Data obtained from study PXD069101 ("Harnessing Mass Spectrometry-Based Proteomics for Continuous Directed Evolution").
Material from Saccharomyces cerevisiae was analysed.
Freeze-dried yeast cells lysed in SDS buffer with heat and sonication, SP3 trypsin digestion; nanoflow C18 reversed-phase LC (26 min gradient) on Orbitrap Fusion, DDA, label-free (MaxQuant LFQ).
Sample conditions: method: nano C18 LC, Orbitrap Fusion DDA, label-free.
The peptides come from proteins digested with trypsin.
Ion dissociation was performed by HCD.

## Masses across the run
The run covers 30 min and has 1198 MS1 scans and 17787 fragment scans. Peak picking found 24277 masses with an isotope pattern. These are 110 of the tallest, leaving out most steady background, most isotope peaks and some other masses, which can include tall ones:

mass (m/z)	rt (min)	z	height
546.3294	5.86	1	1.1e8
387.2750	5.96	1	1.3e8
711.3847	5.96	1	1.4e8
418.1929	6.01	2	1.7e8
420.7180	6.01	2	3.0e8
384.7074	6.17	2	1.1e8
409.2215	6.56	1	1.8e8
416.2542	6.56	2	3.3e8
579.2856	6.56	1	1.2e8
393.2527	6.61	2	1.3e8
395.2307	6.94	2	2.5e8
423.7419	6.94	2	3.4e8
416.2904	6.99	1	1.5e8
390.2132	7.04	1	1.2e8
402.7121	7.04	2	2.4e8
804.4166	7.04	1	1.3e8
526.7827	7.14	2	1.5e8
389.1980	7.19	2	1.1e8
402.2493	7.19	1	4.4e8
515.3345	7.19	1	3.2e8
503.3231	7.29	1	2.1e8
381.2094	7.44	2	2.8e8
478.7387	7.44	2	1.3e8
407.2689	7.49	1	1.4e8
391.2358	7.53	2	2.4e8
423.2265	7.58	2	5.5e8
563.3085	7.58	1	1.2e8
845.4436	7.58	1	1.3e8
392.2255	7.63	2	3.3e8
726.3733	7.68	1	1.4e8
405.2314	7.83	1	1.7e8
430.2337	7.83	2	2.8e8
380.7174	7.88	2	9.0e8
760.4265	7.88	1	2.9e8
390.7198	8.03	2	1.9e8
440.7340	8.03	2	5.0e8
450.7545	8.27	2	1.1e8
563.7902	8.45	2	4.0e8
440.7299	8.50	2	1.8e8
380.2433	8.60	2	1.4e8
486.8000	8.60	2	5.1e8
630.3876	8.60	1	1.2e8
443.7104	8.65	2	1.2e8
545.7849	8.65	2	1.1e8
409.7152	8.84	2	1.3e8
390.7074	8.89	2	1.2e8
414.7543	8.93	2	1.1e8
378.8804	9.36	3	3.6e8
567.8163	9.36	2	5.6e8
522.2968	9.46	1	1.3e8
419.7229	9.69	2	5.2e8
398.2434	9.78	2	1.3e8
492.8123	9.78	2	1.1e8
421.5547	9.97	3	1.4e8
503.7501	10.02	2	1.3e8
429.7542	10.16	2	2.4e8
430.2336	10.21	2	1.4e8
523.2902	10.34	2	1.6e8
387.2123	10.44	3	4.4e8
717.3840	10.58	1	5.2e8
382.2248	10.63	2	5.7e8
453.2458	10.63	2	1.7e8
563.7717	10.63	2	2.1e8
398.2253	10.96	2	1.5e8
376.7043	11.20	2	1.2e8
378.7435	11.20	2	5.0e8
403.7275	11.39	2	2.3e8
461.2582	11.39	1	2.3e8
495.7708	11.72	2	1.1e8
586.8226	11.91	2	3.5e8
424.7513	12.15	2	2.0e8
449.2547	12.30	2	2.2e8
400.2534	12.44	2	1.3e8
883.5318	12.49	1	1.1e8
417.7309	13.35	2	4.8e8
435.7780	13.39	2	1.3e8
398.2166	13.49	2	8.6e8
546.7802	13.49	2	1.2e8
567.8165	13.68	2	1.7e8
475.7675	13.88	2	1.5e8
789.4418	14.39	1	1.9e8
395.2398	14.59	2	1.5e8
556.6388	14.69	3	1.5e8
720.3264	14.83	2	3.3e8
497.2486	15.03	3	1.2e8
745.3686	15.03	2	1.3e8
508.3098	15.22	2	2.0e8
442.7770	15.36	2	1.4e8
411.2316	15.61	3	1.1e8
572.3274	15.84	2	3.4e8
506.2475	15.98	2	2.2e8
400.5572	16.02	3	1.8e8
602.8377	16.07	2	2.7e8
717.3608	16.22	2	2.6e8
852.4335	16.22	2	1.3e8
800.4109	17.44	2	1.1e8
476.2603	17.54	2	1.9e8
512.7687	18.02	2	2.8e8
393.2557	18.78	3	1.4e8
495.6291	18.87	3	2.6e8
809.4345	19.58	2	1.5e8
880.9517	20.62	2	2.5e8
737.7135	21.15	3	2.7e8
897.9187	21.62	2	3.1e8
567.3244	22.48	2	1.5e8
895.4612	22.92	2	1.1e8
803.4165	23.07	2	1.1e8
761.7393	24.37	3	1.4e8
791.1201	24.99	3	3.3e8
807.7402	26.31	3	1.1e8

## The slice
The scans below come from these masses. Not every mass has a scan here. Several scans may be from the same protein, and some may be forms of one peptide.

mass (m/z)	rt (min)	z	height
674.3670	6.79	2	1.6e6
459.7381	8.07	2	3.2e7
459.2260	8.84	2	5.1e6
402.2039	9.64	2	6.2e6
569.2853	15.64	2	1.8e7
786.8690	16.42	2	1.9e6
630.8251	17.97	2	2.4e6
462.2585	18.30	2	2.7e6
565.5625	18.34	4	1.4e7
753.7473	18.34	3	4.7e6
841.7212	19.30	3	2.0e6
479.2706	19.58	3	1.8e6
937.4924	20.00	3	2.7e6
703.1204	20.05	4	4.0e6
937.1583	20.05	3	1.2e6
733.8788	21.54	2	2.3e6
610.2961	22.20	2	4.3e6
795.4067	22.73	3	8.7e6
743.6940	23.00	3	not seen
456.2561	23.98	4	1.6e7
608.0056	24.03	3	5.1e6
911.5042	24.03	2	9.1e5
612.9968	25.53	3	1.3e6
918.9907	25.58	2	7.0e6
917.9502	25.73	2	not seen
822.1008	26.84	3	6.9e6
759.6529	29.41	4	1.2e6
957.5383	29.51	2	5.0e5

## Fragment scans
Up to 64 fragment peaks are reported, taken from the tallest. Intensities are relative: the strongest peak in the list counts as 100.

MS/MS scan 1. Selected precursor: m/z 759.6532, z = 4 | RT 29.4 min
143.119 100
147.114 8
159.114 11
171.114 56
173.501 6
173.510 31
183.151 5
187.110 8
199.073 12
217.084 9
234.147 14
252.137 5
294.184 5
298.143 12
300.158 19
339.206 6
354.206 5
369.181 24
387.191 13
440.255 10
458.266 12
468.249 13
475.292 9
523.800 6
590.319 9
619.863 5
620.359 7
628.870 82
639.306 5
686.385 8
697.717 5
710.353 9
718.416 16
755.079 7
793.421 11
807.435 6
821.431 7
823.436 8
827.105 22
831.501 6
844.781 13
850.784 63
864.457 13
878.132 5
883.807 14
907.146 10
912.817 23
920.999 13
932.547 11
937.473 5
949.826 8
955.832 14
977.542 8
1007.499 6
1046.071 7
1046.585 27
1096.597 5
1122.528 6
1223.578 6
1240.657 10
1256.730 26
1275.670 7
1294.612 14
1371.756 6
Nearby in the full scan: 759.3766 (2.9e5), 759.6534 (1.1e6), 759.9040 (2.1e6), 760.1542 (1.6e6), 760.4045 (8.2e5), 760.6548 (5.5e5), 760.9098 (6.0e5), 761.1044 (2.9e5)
Candidate peptides:
  GLESVATDATHLLNNQDPLNTIKDQLSK (99%)
Source protein: Sulfite reductase [NADPH] subunit beta (MET5, P47169)
Annotation: 147.11 [y1 +K]; 234.15 [y2 +S]; 475.29 [y4 +QL]; 590.32 [y5 +D]; 718.42 [y6 +K]; 831.50 [y7 +I]; 932.55 [y8 +T]; 1046.59 [y9 +N]; 523.80 [y9^2]; 1256.73 [y11 +PL]; 628.87 [y11^2]; 1371.76 [y12 +D]; 686.39 [y12^2]; 807.44 [y14^2 +NQ]; 864.46 [y15^2 +N]; 921.00 [y16^2 +L]; 977.54 [y17^2 +L]; 1046.07 [y18^2 +H]; 697.72 [y18^3]; 1096.60 [y19^2 +T]; 755.08 [y20^3 +A]; 793.42 [y21^3 +D]; 827.11 [y22^3 +T]; 1275.67 [y23^2 +A]; 850.78 [y23^3]; 883.81 [y24^3 +V]; 912.82 [y25^3 +S]; 955.83 [y26^3 +E]; 171.11 [b2 +GL]; 300.16 [b3 +E]; 387.19 [b4 +S]; 458.27 [y4-NH3]; 619.86 [y11-H2O^2]; 620.36 [y11-NH3^2]; 369.18 [b4-H2O]; 468.25 [b5-H2O]; 143.12 [a2]; 159.11 [SV-CO internal]; 187.11 [SV internal]; 199.07 [ES-H2O internal]; 217.08 [ES internal]

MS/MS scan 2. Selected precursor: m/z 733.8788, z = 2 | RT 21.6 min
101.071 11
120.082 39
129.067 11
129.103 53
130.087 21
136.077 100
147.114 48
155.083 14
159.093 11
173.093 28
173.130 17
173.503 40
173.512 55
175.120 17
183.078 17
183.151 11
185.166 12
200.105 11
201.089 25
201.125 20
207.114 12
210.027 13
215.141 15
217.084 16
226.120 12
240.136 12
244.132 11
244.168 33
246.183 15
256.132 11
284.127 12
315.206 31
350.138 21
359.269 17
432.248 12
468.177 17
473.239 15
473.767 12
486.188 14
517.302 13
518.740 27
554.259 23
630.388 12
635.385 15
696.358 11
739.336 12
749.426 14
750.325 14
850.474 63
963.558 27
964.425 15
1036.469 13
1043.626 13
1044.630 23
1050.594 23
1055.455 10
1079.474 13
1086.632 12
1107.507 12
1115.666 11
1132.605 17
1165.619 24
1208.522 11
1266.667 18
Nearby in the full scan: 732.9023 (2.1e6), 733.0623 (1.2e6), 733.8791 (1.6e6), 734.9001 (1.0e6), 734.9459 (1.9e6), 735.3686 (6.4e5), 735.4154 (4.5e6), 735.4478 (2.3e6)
Candidate peptides:
  EATDSLTNFELVK (99%)
Source protein: Sulfite reductase [NADPH] subunit beta (MET5, P47169)
Annotation: 147.11 [y1 +K]; 246.18 [y2 +V]; 359.27 [y3 +L]; 635.39 [y5 +FE]; 749.43 [y6 +N]; 850.47 [y7 +T]; 963.56 [y8 +L]; 1050.59 [y9 +S]; 1165.62 [y10 +D]; 1266.67 [y11 +T]; 201.09 [b2 +EA]; 129.10 [y1-H2O]; 130.09 [y1-NH3]; 473.77 [y8-NH3^2]; 183.08 [b2-H2O]; 284.13 [b3-H2O]; 486.19 [b5-H2O]; 173.09 [a2]; 120.08 [imm. F]

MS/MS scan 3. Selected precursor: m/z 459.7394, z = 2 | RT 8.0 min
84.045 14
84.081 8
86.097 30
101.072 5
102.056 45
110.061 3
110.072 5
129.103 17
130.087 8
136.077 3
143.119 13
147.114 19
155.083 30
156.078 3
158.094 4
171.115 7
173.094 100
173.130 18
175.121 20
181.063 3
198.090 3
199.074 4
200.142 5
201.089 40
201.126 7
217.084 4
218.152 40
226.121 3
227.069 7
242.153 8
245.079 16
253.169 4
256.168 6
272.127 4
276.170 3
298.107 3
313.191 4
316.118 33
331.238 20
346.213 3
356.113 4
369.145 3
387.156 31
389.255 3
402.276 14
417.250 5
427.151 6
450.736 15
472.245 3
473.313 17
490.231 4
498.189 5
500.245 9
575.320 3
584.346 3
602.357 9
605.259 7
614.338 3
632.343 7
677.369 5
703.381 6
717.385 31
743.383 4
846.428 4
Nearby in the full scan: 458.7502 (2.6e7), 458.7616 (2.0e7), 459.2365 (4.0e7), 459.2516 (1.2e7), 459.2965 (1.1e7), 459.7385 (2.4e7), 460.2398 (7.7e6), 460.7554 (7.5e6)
Candidate peptides:
  QSAGDALTR (90%)
Source protein: Sulfite reductase [NADPH] subunit beta (MET5, P47169)
Annotation: 175.12 [y1 +R]; 276.17 [y2 +T]; 389.26 [y3 +L]; 575.32 [y5 +DA]; 632.34 [y6 +G]; 703.38 [y7 +A]; 158.09 [y1-NH3]; 614.34 [y6-H2O]; 198.09 [b2-H2O]; 199.07 [b2-NH3]; 101.07 [a1]; 450.74 [precursor-H2O^2]; 84.05 [imm. Q-NH3]; 86.10 [imm. L/I]
Probable second peptide in the scan: AEDEAALAK [z=2] - 147.11 [y1]; 201.09 [b2]; 218.15 [y2]; 316.12 [b3]; 331.24 [y3]; 402.28 [y4]; 473.31 [y5]; 602.36 [y6]; 717.39 [y7]; 846.43 [y8]

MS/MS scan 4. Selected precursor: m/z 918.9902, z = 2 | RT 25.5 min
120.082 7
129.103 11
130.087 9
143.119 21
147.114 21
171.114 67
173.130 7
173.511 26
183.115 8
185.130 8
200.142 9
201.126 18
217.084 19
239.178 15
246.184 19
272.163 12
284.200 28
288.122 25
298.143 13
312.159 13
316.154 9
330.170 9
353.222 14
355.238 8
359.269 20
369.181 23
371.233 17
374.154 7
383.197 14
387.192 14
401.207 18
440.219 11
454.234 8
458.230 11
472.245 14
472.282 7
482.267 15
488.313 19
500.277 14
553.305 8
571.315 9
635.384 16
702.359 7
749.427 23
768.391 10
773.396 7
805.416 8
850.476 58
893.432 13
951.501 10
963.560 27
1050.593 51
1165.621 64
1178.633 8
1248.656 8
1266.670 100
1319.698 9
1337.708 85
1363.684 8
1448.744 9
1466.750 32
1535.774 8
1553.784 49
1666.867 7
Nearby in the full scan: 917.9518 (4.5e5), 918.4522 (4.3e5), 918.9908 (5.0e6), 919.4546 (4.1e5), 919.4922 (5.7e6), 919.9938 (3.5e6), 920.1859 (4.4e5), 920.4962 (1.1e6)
Relative to scan 2, this peptide measures about 370.22 Da heavier. Shared peaks include that scan's y3, y5, y6, y7, y8, y9, y10 and y11. Shifted by that mass: scan 2's b2 to 571.32 (b6 here).
Candidate peptides:
  VALSEATDSLTNFELVK (99%)
Source protein: Sulfite reductase [NADPH] subunit beta (MET5, P47169)
Annotation: 147.11 [y1 +K]; 246.18 [y2 +V]; 359.27 [y3 +L]; 488.31 [y4 +E]; 635.38 [y5 +F]; 749.43 [y6 +N]; 850.48 [y7 +T]; 963.56 [y8 +L]; 1050.59 [y9 +S]; 1165.62 [y10 +D]; 1266.67 [y11 +T]; 1337.71 [y12 +A]; 1466.75 [y13 +E]; 1553.78 [y14 +S]; 1666.87 [y15 +L]; 171.11 [b2 +VA]; 284.20 [b3 +L]; 371.23 [b4 +S]; 500.28 [b5 +E]; 571.32 [b6 +A]; 129.10 [y1-H2O]; 130.09 [y1-NH3]; 1248.66 [y11-H2O]; 1319.70 [y12-H2O]; 1448.74 [y13-H2O]; 1535.77 [y14-H2O]; 768.39 [y14-H2O^2]; 353.22 [b4-H2O]; 482.27 [b5-H2O]; 553.31 [b6-H2O]; 143.12 [a2]; 472.28 [a5]; 173.13 [LS-CO internal]; 183.12 [LS-H2O internal]; 185.13 [AL internal]; 201.13 [LS internal]; 217.08 [SE internal]; 272.16 [ALS internal]; 288.12 [SEA internal]; 298.14 [DSL-H2O internal]; 312.16 [LSE-H2O internal]; 316.15 [DSL internal]; 330.17 [LSE internal]; 401.21 [ALSE internal]; 120.08 [imm. F]

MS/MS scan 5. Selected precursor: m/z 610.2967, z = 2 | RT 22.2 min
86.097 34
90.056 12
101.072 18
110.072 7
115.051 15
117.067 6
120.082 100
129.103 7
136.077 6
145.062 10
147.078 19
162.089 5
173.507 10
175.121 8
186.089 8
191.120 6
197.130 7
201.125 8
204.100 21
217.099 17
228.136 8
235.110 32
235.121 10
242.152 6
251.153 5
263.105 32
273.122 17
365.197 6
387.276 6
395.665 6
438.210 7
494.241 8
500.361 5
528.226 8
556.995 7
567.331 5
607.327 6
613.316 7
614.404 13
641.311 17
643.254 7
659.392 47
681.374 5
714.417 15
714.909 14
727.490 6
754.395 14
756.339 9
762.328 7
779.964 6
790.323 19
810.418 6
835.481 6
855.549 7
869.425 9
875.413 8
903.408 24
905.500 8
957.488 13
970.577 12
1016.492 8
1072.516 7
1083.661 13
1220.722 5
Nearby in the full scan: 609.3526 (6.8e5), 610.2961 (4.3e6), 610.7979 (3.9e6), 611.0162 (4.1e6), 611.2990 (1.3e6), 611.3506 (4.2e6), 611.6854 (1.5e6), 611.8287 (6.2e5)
Candidate peptides:
  FDFENHLIGGA (99%)
Source protein: 3-isopropylmalate dehydrogenase (LEU2, P04173)
Annotation: 90.06 [y1 +A]; 147.08 [y2 +G]; 204.10 [y3 +G]; 567.33 [y6 +HLI]; 681.37 [y7 +N]; 810.42 [y8 +E]; 957.49 [y9 +F]; 1072.52 [y10 +D]; 263.11 [b2 +FD]; 790.32 [b6]; 395.67 [b6^2]; 903.41 [b7 +L]; 1016.49 [b8 +I]; 186.09 [y3-H2O]; 235.11 [a2]; 762.33 [a6]; 875.41 [a7]; 115.05 [GG internal]; 228.14 [IGG internal]; 251.15 [HL internal]; 365.20 [NHL internal]; 494.24 [ENHL internal]; 528.23 [FENH internal]; 86.10 [imm. L/I]; 110.07 [imm. H]; 120.08 [imm. F]

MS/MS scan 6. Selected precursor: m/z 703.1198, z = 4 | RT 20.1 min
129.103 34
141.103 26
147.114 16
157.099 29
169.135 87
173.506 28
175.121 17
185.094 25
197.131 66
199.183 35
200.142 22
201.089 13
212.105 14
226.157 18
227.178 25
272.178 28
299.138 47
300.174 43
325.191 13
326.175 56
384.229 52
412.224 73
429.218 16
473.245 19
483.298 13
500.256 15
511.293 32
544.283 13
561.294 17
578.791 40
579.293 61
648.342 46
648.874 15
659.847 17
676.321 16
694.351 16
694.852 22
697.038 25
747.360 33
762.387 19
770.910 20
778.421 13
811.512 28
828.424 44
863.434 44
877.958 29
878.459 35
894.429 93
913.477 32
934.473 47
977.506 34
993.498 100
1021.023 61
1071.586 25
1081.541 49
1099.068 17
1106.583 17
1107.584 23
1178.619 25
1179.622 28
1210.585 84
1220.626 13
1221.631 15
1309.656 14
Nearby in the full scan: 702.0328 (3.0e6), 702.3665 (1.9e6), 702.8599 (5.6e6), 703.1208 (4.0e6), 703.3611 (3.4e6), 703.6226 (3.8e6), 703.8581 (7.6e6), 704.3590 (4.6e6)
Candidate peptides:
  LWEALGVSGAAVDDEPKPVTNEDIKR (99%)
Source protein: Sulfite reductase [NADPH] subunit beta (MET5, P47169)
Annotation: 175.12 [y1 +R]; 1071.59 [y9]; 648.87 [y11^2 +PK]; 770.91 [y13^2 +DE]; 828.42 [y14^2 +D]; 877.96 [y15^2 +V]; 977.51 [y18^2 +GAA]; 1021.02 [y19^2 +S]; 1099.07 [y21^2 +GV]; 300.17 [b2 +LW]; 429.22 [b3 +E]; 500.26 [b4 +A]; 200.14 [y3-NH3^2]; 1309.66 [b25-NH3^2]; 272.18 [a2]; 412.22 [PVTN internal]; 878.46 [y15^2 iso1]
Probable second peptide in the scan: PVEFATNPFGEAK [z=2] - 147.11 [y1]; 197.13 [b2]; 326.18 [b3]; 473.25 [b4]; 544.28 [b5]; 648.34 [y6]; 762.39 [y7]; 863.43 [y8]; 934.47 [y9]; 1081.54 [y10]; 1210.59 [y11]

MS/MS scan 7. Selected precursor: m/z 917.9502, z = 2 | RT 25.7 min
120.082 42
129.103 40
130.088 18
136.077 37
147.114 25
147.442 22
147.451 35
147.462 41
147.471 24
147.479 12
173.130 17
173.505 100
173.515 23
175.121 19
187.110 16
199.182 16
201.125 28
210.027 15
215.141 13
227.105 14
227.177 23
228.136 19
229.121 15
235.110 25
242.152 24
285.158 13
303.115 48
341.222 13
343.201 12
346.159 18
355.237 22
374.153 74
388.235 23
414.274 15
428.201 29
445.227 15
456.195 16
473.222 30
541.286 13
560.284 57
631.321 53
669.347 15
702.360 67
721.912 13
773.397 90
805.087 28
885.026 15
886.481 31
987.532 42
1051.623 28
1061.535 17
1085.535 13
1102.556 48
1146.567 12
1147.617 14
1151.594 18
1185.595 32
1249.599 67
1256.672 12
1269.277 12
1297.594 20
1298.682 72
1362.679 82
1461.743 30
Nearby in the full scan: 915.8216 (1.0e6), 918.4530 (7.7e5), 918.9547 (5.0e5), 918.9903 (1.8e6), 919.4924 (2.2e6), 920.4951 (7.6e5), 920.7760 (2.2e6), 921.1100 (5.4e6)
Candidate peptides:
  GMNAVLM(+15.99)DTLAAAGDVNR (99%)
Source protein: Sulfite reductase [NADPH] subunit beta (MET5, P47169)
Annotation: 175.12 [y1 +R]; 388.24 [y3 +VN]; 560.28 [y5 +GD]; 631.32 [y6 +A]; 702.36 [y7 +A]; 773.40 [y8 +A]; 886.48 [y9 +L]; 987.53 [y10 +T]; 1102.56 [y11 +D]; 1249.60 [y12 +M(+15.99)]; 1362.68 [y13 +L]; 1461.74 [y14 +V]; 303.12 [b3 +GMN]; 374.15 [b4 +A]; 473.22 [b5 +V]; 1085.54 [y11-NH3]; 1185.60 [y12-CH4SO]; 1298.68 [y13-CH4SO]; 456.20 [b5-NH3]; 669.35 [b7-CH4SO]; 346.16 [a4]; 445.23 [a5]; 215.14 [TL internal]; 285.16 [NAV internal]

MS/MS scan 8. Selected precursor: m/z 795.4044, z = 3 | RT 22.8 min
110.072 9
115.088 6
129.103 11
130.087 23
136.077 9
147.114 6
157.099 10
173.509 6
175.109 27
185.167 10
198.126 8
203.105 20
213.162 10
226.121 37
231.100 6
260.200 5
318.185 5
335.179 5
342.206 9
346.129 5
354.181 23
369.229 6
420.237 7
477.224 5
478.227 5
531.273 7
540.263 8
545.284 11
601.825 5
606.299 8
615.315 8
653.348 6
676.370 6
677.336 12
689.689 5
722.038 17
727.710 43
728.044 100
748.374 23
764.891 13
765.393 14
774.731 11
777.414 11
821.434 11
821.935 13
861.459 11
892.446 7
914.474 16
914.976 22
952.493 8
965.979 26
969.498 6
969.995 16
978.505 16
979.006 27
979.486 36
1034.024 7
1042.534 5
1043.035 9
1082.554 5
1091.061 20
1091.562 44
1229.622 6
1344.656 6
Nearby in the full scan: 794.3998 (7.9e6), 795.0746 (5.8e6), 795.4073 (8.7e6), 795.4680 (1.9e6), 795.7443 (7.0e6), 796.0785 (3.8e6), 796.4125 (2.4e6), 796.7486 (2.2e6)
Candidate peptides:
  TTPQ(+0.98)QWLALDHLSDTSGNGTLK (45%)
  TTPQQWLALDHLSDTSGNGTLK at M+1 (35%)
  TTPQQ(+0.98)WLALDHLSDTSGNGTLK (15%)
Source protein: Sulfite reductase [NADPH] subunit beta (MET5, P47169)
Annotation (first sequence): 147.11 [y1 +K]; 260.20 [y2 +L]; 676.37 [y7]; 777.41 [y8 +T]; 892.45 [y9 +D]; 979.49 [y10 +S]; 1229.62 [y12 +HL]; 615.32 [y12^2]; 1344.66 [y13 +D]; 764.89 [y15^2 +AL]; 821.43 [y16^2 +L]; 914.47 [y17^2 +W]; 978.51 [y18^2 +Q]; 1043.04 [y19^2 +Q(+0.98)]; 1091.56 [y20^2 +P]; 203.11 [b2 +TT]; 129.10 [y1-H2O]; 130.09 [y1-NH3]; 969.50 [y18-H2O^2]; 970.00 [y18-NH3^2]; 1034.02 [y19-H2O^2]; 1082.55 [y20-H2O^2]; 175.11 [a2]; 110.07 [imm. H]; 765.39 [y15^2 iso1]; 821.94 [y16^2 iso1]; 914.98 [y17^2 iso1]; 979.01 [y18^2 iso1]

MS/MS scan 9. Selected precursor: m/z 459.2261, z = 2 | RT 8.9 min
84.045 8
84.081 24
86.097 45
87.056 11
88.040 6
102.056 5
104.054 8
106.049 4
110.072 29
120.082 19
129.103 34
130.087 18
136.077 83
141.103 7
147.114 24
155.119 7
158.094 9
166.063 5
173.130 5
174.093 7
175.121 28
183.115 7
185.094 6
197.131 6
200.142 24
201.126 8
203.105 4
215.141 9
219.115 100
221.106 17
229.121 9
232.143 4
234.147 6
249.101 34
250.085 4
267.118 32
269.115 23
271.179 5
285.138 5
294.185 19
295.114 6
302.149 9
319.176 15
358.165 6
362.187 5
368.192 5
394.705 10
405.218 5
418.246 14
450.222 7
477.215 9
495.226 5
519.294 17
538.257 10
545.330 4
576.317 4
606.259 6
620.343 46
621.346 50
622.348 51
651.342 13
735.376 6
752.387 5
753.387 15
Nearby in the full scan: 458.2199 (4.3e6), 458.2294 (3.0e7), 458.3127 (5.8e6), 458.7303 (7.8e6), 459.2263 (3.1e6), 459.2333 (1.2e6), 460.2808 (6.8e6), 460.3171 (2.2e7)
Candidate peptides:
  EHIDEFK (99%)
Source protein: UTP--glucose-1-phosphate uridylyltransferase (UGP1, P32861)
Annotation: 147.11 [y1 +K]; 294.19 [y2 +F]; 538.26 [y4 +DE]; 651.34 [y5 +I]; 394.71 [y6^2 +H]; 495.23 [b4]; 129.10 [y1-H2O]; 130.09 [y1-NH3]; 405.22 [y3-H2O]; 249.10 [b2-H2O]; 362.19 [b3-H2O]; 477.22 [b4-H2O]; 606.26 [b5-H2O]; 102.06 [a1]; 450.22 [precursor-H2O^2]; 358.17 [IDE internal]; 84.05 [imm. E-H2O]; 84.08 [imm. K-NH3]; 86.10 [imm. L/I]; 88.04 [imm. D]; 110.07 [imm. H]; 120.08 [imm. F]

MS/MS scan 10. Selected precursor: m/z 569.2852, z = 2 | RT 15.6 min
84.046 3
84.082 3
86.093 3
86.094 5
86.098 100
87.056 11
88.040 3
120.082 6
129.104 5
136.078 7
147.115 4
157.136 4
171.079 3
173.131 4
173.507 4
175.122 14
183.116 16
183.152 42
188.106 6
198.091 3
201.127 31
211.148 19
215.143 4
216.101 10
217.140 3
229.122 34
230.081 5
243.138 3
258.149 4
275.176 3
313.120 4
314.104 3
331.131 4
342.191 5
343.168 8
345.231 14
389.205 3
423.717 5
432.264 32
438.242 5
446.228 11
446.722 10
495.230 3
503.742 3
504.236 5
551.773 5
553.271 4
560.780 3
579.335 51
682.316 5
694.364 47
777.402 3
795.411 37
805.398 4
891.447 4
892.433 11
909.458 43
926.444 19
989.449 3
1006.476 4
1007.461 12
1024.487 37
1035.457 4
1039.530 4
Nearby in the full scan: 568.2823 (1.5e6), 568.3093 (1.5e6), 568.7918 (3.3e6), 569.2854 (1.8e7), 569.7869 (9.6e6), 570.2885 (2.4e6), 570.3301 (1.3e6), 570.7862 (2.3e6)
Candidate peptides:
  LDNTDFSGLR (99%)
Source protein: Sulfite reductase [NADPH] subunit beta (MET5, P47169)
Annotation: 175.12 [y1 +R]; 345.23 [y3 +GL]; 432.26 [y4 +S]; 579.34 [y5 +F]; 694.36 [y6 +D]; 795.41 [y7 +T]; 909.46 [y8 +N]; 1024.49 [y9 +D]; 229.12 [b2 +LD]; 343.17 [b3 +N]; 777.40 [y7-H2O]; 389.21 [y7-H2O^2]; 891.45 [y8-H2O]; 892.43 [y8-NH3]; 446.23 [y8-H2O^2]; 446.72 [y8-NH3^2]; 1006.48 [y9-H2O]; 1007.46 [y9-NH3]; 503.74 [y9-H2O^2]; 504.24 [y9-NH3^2]; 201.13 [a2]; 560.78 [precursor-NH3^2]; 188.11 [NT-CO internal]; 198.09 [NT-H2O internal]; 216.10 [NT internal]; 230.08 [DN internal]; 258.15 [SGL internal]; 313.12 [DNT-H2O internal]; 331.13 [DNT internal]; 86.10 [imm. L/I]; 87.06 [imm. N]; 88.04 [imm. D]; 120.08 [imm. F]

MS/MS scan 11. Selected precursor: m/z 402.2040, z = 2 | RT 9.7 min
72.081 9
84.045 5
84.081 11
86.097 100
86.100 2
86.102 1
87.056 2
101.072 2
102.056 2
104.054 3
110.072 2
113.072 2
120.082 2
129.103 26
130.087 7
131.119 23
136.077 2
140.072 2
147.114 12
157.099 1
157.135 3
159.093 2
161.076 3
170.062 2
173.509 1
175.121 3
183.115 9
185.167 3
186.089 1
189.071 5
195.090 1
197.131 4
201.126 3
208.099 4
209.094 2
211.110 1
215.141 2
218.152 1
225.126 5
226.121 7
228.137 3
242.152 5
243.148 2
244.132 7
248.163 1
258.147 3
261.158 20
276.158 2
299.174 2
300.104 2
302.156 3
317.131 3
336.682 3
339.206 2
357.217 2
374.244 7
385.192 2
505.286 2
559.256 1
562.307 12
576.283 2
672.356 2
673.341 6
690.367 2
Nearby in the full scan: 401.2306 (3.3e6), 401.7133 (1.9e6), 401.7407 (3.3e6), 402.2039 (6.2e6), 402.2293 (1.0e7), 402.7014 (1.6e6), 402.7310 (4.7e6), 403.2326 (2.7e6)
Candidate peptides: not identified

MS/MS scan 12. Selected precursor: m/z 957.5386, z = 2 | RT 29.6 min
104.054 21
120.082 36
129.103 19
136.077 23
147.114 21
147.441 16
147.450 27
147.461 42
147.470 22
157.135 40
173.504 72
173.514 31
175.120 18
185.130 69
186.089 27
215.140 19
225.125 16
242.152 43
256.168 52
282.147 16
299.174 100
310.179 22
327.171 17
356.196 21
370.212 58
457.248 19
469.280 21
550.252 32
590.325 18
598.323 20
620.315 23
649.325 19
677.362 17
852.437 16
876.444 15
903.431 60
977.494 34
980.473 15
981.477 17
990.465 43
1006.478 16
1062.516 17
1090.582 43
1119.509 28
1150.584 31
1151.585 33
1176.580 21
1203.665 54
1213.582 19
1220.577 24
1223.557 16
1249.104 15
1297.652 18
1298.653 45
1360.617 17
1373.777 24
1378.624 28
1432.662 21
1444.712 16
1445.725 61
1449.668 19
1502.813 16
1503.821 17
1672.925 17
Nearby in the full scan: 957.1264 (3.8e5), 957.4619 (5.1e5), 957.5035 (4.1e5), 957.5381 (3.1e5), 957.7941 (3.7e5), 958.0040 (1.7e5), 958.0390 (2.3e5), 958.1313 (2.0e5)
Candidate peptides:
  IQGLEGIILTNIVSNSDK (99%)
Source protein: Vacuolar protein sorting/targeting protein VPS10 (PEP1, P32319)
Annotation: 147.11 [y1 +K]; 550.25 [y5]; 649.33 [y6 +V]; 876.44 [y8 +NI]; 977.49 [y9 +T]; 1090.58 [y10 +L]; 1203.67 [y11 +I]; 1373.78 [y13 +GI]; 1502.81 [y14 +E]; 1672.93 [y16 +GL]; 242.15 [b2 +IQ]; 299.17 [b3 +G]; 598.32 [b6 +LEG]; 129.10 [y1-H2O]; 225.13 [b2-NH3]; 282.15 [b3-NH3]; 1503.82 [y14 iso1]

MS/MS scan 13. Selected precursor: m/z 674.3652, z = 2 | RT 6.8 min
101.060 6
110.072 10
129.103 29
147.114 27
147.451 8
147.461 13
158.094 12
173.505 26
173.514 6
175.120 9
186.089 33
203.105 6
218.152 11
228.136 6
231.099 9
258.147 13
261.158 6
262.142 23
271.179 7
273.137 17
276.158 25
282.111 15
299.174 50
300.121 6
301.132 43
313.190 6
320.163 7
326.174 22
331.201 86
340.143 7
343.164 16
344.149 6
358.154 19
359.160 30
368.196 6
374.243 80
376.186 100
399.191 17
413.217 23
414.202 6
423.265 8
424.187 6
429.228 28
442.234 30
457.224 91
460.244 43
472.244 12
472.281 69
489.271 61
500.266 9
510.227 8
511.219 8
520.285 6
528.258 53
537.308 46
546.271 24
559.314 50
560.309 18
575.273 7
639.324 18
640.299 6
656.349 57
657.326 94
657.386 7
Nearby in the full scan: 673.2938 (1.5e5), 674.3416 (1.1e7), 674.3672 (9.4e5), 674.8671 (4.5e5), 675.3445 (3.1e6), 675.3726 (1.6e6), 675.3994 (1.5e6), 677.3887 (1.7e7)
Candidate peptides:
  TEAANKVEETKK (60%)
Source protein: Protein ZEO1 (ZEO1, Q08245), if the peptide is right
Annotation: 147.11 [y1 +K]; 559.31 [y10^2]; 231.10 [b2 +TE]; 129.10 [y1-H2O]; 528.26 [b10-H2O^2]; 203.11 [a2]

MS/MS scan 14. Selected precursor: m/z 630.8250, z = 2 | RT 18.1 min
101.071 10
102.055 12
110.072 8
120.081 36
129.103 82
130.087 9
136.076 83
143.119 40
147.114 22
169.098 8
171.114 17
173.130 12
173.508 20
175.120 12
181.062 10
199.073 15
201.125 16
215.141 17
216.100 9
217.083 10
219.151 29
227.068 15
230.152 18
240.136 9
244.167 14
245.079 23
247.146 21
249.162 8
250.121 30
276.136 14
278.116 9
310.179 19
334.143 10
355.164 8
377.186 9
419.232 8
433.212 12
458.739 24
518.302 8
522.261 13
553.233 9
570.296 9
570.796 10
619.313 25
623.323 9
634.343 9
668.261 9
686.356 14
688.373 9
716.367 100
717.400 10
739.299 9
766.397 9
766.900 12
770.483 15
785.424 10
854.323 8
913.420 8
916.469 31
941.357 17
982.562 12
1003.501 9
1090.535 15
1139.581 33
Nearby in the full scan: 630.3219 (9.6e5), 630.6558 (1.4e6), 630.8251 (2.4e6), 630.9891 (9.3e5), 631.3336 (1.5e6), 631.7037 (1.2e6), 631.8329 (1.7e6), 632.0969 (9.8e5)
Candidate peptides:
  GISSPMLMEAPK (99%)
Source protein: Mitochondrial 2-oxodicarboxylate carrier 2 (ODC2, Q99297)
Annotation: 147.11 [y1 +K]; 244.17 [y2 +P]; 688.37 [y6]; 916.47 [y8 +PM]; 458.74 [y8^2]; 1003.50 [y9 +S]; 1090.54 [y10 +S]; 171.11 [b2 +GI]; 686.36 [b7]; 129.10 [y1-H2O]; 130.09 [y1-NH3]; 240.14 [b3-H2O]; 143.12 [a2]; 230.15 [a3]; 102.06 [imm. E]

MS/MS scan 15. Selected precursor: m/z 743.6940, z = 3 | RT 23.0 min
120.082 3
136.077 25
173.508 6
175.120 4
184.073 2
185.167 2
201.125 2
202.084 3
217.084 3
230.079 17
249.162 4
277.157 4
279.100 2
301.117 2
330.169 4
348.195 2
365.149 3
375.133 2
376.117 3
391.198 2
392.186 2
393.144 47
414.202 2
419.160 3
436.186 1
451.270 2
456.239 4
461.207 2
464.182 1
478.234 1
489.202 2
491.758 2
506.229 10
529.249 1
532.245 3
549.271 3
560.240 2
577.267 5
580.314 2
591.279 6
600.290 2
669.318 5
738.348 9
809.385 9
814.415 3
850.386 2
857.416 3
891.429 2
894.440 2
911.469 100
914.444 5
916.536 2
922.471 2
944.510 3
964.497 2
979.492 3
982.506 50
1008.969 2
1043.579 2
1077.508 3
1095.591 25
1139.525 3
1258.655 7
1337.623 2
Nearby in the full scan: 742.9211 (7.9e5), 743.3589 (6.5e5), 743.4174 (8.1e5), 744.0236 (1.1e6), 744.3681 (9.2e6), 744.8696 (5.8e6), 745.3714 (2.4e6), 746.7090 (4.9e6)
Candidate peptides:
  LSSSSC(+57.02)VGLPTC(+57.02)GLAFAESER at M+1 (90%)
Source protein: Sulfite reductase [NADPH] subunit beta (MET5, P47169)
Annotation: 175.12 [y1 +R]; 391.20 [y3 +SE]; 591.28 [y5 +AE]; 738.35 [y6 +F]; 809.39 [y7 +A]; 922.47 [y8 +L]; 979.49 [y9 +G]; 1139.53 [y10 +C(+57.02)]; 1337.62 [y12 +PT]; 669.32 [y12^2]; 201.13 [b2 +LS]; 891.43 [b9]; 120.08 [imm. F]

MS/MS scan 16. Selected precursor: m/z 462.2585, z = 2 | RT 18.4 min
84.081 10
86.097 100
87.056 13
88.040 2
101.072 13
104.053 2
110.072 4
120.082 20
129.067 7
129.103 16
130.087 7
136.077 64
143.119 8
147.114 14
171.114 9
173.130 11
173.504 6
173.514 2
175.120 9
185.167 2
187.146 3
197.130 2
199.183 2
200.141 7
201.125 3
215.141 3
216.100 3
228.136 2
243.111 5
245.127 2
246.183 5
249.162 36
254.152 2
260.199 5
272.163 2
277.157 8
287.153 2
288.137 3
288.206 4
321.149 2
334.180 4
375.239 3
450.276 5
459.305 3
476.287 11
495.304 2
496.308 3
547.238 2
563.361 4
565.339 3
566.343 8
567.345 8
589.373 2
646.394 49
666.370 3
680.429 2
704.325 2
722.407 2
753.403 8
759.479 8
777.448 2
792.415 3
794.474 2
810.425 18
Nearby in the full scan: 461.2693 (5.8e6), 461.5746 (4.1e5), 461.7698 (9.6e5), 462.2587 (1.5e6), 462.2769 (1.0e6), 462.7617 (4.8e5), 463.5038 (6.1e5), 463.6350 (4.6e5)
Candidate peptides:
  LGSCLGFVK (99%)
Source protein: Sulfite reductase [NADPH] subunit beta (MET5, P47169)
Annotation: 147.11 [y1 +K]; 246.18 [y2 +V]; 450.28 [y4 +GF]; 563.36 [y5 +L]; 666.37 [y6 +C]; 753.40 [y7 +S]; 810.43 [y8 +G]; 171.11 [b2 +LG]; 129.10 [y1-H2O]; 130.09 [y1-NH3]; 792.42 [y8-H2O]; 143.12 [a2]; 84.08 [imm. K-NH3]; 86.10 [imm. L/I]; 120.08 [imm. F]

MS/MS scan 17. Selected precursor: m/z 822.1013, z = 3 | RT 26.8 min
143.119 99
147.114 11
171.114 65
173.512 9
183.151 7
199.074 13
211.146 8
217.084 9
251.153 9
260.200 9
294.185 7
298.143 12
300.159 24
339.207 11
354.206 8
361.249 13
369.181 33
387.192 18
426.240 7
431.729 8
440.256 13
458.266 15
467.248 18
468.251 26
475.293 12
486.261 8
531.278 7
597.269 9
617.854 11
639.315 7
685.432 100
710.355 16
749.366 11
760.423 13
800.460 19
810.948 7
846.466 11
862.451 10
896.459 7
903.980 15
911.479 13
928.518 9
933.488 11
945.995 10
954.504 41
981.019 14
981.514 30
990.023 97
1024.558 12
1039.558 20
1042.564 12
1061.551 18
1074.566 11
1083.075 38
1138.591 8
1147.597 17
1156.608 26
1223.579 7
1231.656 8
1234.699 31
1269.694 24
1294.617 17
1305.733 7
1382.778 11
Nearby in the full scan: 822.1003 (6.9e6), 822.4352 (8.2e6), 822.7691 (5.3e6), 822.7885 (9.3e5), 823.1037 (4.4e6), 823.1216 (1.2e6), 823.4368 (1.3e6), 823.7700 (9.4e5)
Against scan 1, this peptide measures about 571.30 Da lighter. Shared peaks include that scan's b2, b3, b4 and y1. Moved by the same mass: scan 1's y7 to 260.20 (y2 here), y8 to 361.25 (y3 here), y9 to 475.29 (y4 here), y11 to 685.43 (y6 here), y12 to 800.46 (y7 here).
Candidate peptides:
  GLESVATDATHLLNNQDPLNTIK (99%)
Source protein: Sulfite reductase [NADPH] subunit beta (MET5, P47169)
Annotation: 147.11 [y1 +K]; 260.20 [y2 +I]; 361.25 [y3 +T]; 475.29 [y4 +N]; 685.43 [y6 +PL]; 800.46 [y7 +D]; 928.52 [y8 +Q]; 1042.56 [y9 +N]; 1156.61 [y10 +N]; 1269.69 [y11 +L]; 1382.78 [y12 +L]; 760.42 [y13^2 +H]; 810.95 [y14^2 +T]; 846.47 [y15^2 +A]; 903.98 [y16^2 +D]; 954.50 [y17^2 +T]; 990.02 [y18^2 +A]; 1039.56 [y19^2 +V]; 1083.08 [y20^2 +S]; 1147.60 [y21^2 +E]; 171.11 [b2 +GL]; 300.16 [b3 +E]; 387.19 [b4 +S]; 486.26 [b5 +V]; 458.27 [y4-NH3]; 1024.56 [y9-H2O]; 1138.59 [y10-H2O]; 946.00 [y17-NH3^2]; 981.02 [y18-H2O^2]; 981.51 [y18-NH3^2]; 1074.57 [y20-NH3^2]; 369.18 [b4-H2O]; 468.25 [b5-H2O]; 143.12 [a2]; 183.15 [PL-CO internal]; 199.07 [ES-H2O internal]; 211.15 [PL internal]; 217.08 [ES internal]; 251.15 [HL internal]; 426.24 [PLNT internal]

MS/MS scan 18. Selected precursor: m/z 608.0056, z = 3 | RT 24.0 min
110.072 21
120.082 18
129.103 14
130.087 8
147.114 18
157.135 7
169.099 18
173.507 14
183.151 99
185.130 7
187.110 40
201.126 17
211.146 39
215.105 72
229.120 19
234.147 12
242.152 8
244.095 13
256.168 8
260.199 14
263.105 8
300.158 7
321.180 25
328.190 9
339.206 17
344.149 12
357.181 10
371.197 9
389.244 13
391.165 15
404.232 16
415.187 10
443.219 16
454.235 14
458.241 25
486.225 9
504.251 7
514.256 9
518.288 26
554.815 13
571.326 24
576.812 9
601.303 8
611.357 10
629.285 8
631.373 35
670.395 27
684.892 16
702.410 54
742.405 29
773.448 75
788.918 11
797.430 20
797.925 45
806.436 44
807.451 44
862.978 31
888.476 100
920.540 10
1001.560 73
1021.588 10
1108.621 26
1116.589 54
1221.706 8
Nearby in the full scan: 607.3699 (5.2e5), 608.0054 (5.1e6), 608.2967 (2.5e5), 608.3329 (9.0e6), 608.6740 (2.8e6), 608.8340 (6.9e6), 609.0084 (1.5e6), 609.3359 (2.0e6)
Candidate peptides:
  PLQDFLSTLHVIHSSK (90%)
Source protein: Alpha-ketoglutarate-dependent sulfonate dioxygenase (JLP1, Q12358)
Annotation: 147.11 [y1 +K]; 234.15 [y2 +S]; 321.18 [y3 +S]; 458.24 [y4 +H]; 571.33 [y5 +I]; 670.40 [y6 +V]; 807.45 [y7 +H]; 404.23 [y7^2]; 920.54 [y8 +L]; 1021.59 [y9 +T]; 1108.62 [y10 +S]; 554.82 [y10^2]; 1221.71 [y11 +L]; 611.36 [y11^2]; 684.89 [y12^2 +F]; 742.41 [y13^2 +D]; 806.44 [y14^2 +Q]; 862.98 [y15^2 +L]; 211.15 [b2 +PL]; 339.21 [b3 +Q]; 454.24 [b4 +D]; 601.30 [b5 +F]; 576.81 [b10^2]; 129.10 [y1-H2O]; 130.09 [y1-NH3]; 797.43 [y14-H2O^2]; 797.93 [y14-NH3^2]; 183.15 [a2]; 201.13 [LS internal]; 242.15 [LQ internal]; 244.10 [QD internal]; 263.11 [DF internal]; 357.18 [LQD internal]; 391.17 [QDF internal]; 504.25 [LQDF internal]; 110.07 [imm. H]; 120.08 [imm. F]
Probable second peptide in the scan: VDLDAAIEELK [z=2] - 215.11 [b2]; 260.20 [y2]; 328.19 [b3]; 389.24 [y3]; 443.22 [b4]; 514.26 [b5]; 518.29 [y4]; 631.37 [y5]; 702.41 [y6]; 773.45 [y7]; 888.48 [y8]; 1001.56 [y9]; 1116.59 [y10]

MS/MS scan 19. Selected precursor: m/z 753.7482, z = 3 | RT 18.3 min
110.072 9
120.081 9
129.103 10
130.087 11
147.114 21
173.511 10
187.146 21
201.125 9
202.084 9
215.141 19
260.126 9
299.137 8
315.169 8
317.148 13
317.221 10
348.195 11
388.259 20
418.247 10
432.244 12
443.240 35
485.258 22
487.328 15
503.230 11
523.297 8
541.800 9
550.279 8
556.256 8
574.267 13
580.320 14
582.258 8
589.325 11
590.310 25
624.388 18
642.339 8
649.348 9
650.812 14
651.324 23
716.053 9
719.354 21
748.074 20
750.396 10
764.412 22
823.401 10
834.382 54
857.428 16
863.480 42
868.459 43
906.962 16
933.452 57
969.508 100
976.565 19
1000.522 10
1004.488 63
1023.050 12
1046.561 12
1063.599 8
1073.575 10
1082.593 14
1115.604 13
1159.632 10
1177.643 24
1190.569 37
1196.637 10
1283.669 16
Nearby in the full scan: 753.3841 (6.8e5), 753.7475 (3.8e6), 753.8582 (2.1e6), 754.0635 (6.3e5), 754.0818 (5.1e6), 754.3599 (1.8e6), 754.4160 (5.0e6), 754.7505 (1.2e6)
Candidate peptides:
  LTGNQHLVISNITDEHVAGIK (99%)
Source protein: Sulfite reductase [NADPH] subunit beta (MET5, P47169)
Annotation: 147.11 [y1 +K]; 317.22 [y3 +GI]; 388.26 [y4 +A]; 487.33 [y5 +V]; 624.39 [y6 +H]; 868.46 [y8 +DE]; 969.51 [y9 +T]; 485.26 [y9^2]; 1082.59 [y10 +I]; 541.80 [y10^2]; 1196.64 [y11 +N]; 1283.67 [y12 +S]; 642.34 [y12^2]; 1023.05 [y19^2]; 1073.58 [y20^2 +T]; 716.05 [y20^3]; 215.14 [b2 +LT]; 651.32 [b6]; 764.41 [b7 +L]; 863.48 [b8 +V]; 432.24 [b8^2]; 976.57 [b9 +I]; 1063.60 [b10 +S]; 1177.64 [b11 +N]; 589.33 [b11^2]; 1000.52 [b19^2]; 129.10 [y1-H2O]; 130.09 [y1-NH3]; 590.31 [y11-NH3^2]; 523.30 [b10-H2O^2]; 1159.63 [b11-H2O]; 580.32 [b11-H2O^2]; 187.15 [a2]; 748.07 [precursor-NH3^3]; 201.13 [IS internal]; 202.08 [SN internal]; 315.17 [ISN internal]; 110.07 [imm. H]
Probable second peptide in the scan: TSQWAVDEFPNGR [z=2] - 317.15 [b3]; 443.24 [y4]; 503.23 [b4]; 574.27 [b5]; 719.35 [y6]; 834.38 [y7]; 933.45 [y8]; 1004.49 [y9]; 1190.57 [y10]

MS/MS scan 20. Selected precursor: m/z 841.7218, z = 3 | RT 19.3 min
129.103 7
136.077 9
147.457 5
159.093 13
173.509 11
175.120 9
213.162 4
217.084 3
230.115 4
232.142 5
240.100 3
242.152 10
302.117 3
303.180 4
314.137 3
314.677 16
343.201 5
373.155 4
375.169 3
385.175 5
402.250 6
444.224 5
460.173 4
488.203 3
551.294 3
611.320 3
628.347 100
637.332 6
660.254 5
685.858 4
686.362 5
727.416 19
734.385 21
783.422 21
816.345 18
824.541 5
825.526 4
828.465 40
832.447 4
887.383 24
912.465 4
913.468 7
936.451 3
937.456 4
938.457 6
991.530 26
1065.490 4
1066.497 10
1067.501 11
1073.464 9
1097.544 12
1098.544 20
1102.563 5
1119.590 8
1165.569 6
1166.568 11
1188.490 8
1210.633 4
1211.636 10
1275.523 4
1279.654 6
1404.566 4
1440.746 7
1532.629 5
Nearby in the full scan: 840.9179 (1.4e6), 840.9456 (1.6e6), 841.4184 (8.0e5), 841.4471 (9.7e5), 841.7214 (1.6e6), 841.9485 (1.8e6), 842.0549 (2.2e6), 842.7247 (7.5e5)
Candidate peptides:
  KEDDGDGVAWDSEQYTVPEVQR (99%)
Source protein: 3-isopropylmalate dehydrogenase (LEU2, P04173)
Annotation: 175.12 [y1 +R]; 303.18 [y2 +Q]; 402.25 [y3 +V]; 628.35 [y5 +PE]; 314.68 [y5^2]; 727.42 [y6 +V]; 828.47 [y7 +T]; 991.53 [y8 +Y]; 1119.59 [y9 +Q]; 488.20 [b4]; 660.25 [b6 +GD]; 816.35 [b8 +GV]; 887.38 [b9 +A]; 1073.46 [b10 +W]; 1188.49 [b11 +D]; 1275.52 [b12 +S]; 1404.57 [b13 +E]; 1532.63 [b14 +Q]; 611.32 [y5-NH3]; 1102.56 [y9-NH3]; 551.29 [y9-H2O^2]; 217.08 [SE internal]; 302.12 [WD internal]; 373.16 [AWD internal]; 460.17 [DSEQ internal]; 136.08 [imm. Y]; 159.09 [imm. W]

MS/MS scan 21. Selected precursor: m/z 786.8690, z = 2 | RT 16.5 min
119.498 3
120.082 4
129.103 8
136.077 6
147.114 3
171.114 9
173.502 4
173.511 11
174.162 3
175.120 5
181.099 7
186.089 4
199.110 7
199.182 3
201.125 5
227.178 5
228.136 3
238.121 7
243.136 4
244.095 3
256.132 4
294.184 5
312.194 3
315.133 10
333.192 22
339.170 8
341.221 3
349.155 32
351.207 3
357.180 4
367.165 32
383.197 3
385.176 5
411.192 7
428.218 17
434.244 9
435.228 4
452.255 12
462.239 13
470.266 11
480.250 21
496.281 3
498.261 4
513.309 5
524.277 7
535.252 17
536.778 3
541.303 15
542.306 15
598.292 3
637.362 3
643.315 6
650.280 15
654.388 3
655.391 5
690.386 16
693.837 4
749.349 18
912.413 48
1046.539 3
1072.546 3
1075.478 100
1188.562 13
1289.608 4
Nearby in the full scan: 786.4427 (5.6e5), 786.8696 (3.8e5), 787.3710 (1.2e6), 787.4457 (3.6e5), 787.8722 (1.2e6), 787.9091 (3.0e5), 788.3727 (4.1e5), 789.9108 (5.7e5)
Candidate peptides:
  EGPTIYYVDSDGTR (99%)
Source protein: Proteasome subunit beta type-5 (PRE2, P30656)
Annotation: 175.12 [y1 +R]; 333.19 [y3 +GT]; 535.25 [y5 +SD]; 650.28 [y6 +D]; 749.35 [y7 +V]; 912.41 [y8 +Y]; 1075.48 [y9 +Y]; 1188.56 [y10 +I]; 1289.61 [y11 +T]; 693.84 [y12^2 +P]; 385.18 [b4]; 498.26 [b5 +I]; 367.17 [b4-H2O]; 480.25 [b5-H2O]; 643.32 [b6-H2O]; 256.13 [a3]; 357.18 [a4]; 470.27 [a5]; 171.11 [PT-CO internal]; 181.10 [PT-H2O internal]; 199.11 [PT internal]; 294.18 [PTI-H2O internal]; 312.19 [PTI internal]; 136.08 [imm. Y]

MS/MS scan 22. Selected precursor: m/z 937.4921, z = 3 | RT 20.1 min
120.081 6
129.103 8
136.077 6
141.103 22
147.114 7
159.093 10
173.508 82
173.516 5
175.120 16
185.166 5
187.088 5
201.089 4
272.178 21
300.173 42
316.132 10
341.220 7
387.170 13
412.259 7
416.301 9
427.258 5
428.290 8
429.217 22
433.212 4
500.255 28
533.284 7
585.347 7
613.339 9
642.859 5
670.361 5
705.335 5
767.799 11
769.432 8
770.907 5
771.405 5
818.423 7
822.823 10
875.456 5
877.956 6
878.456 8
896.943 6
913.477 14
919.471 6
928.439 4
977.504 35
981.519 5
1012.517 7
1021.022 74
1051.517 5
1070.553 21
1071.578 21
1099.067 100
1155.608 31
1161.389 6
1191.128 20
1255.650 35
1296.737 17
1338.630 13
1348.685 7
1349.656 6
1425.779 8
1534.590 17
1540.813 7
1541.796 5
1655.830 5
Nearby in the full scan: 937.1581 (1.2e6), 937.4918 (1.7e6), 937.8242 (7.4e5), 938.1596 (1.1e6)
Candidate peptides:
  LWEALGVSGAAVDDEPKPVTNEDIKR at M+1 (99%)
Source protein: Sulfite reductase [NADPH] subunit beta (MET5, P47169)
Annotation: 175.12 [y1 +R]; 416.30 [y3 +IK]; 875.46 [y7]; 1071.58 [y9 +PV]; 1296.74 [y11 +PK]; 1425.78 [y12 +E]; 1540.81 [y13 +D]; 770.91 [y13^2]; 1655.83 [y14 +D]; 877.96 [y15^2 +V]; 977.50 [y18^2 +GAA]; 1021.02 [y19^2 +S]; 1070.55 [y20^2 +V]; 1099.07 [y21^2 +G]; 1155.61 [y22^2 +L]; 1191.13 [y23^2 +A]; 1255.65 [y24^2 +E]; 1348.69 [y25^2 +W]; 300.17 [b2 +LW]; 429.22 [b3 +E]; 500.26 [b4 +A]; 613.34 [b5 +L]; 670.36 [b6 +G]; 769.43 [b7 +V]; 913.48 [b9 +SG]; 1012.52 [y19-NH3^2]; 272.18 [a2]; 585.35 [a5]; 201.09 [EA internal]; 316.13 [WE internal]; 341.22 [ALGV internal]; 387.17 [WEA internal]; 159.09 [imm. W]; 771.41 [y13^2 iso1]; 878.46 [y15^2 iso1]

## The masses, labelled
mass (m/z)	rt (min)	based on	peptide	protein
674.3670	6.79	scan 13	TEAANKVEETKK (uncertain)	ZEO1, if the peptide is right
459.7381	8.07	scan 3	QSAGDALTR	MET5
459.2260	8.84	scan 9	EHIDEFK	UGP1
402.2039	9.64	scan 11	no label	-
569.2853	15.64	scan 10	LDNTDFSGLR	MET5
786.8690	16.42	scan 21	EGPTIYYVDSDGTR	PRE2
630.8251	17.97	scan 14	GISSPMLMEAPK	ODC2
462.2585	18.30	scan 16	LGSCLGFVK	MET5
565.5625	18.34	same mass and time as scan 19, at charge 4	LTGNQHLVISNITDEHVAGIK	MET5
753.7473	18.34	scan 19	LTGNQHLVISNITDEHVAGIK	MET5
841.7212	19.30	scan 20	KEDDGDGVAWDSEQYTVPEVQR	LEU2
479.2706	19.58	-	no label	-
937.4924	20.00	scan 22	LWEALGVSGAAVDDEPKPVTNEDIKR at M+1	MET5
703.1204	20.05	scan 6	LWEALGVSGAAVDDEPKPVTNEDIKR	MET5
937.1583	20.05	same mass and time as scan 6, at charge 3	LWEALGVSGAAVDDEPKPVTNEDIKR	MET5
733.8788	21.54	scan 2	EATDSLTNFELVK	MET5
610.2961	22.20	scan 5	FDFENHLIGGA	LEU2
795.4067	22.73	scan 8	TTPQ(+0.98)QWLALDHLSDTSGNGTLK (modification uncertain)	MET5
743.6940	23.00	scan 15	LSSSSC(+57.02)VGLPTC(+57.02)GLAFAESER at M+1	MET5
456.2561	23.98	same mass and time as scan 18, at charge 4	PLQDFLSTLHVIHSSK	JLP1
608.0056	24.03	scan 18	PLQDFLSTLHVIHSSK	JLP1
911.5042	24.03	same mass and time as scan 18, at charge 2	PLQDFLSTLHVIHSSK	JLP1
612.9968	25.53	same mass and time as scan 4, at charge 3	VALSEATDSLTNFELVK	MET5
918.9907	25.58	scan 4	VALSEATDSLTNFELVK	MET5
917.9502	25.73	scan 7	GMNAVLM(+15.99)DTLAAAGDVNR	MET5
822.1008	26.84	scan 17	GLESVATDATHLLNNQDPLNTIK	MET5
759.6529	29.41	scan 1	GLESVATDATHLLNNQDPLNTIKDQLSK	MET5
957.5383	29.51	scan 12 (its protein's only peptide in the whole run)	IQGLEGIILTNIVSNSDK	PEP1 (rests on one peptide)

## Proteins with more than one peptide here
- Scans 1, 2, 3, 4, 6, 7, 8, 10, 15, 16, 17, 19 and 22: 12 peptides of Sulfite reductase [NADPH] subunit beta (MET5, P47169). These scans cover residues 40-67, 180-196, 652-660, 830-855, 923-944, 967-984, 1131-1139, 1257-1277 and 1285-1315 of its 1442 residues.
- Scans 5 and 20: 2 peptides of 3-isopropylmalate dehydrogenase (LEU2, P04173). These scans cover residues 39-49 and 148-169 of its 364 residues.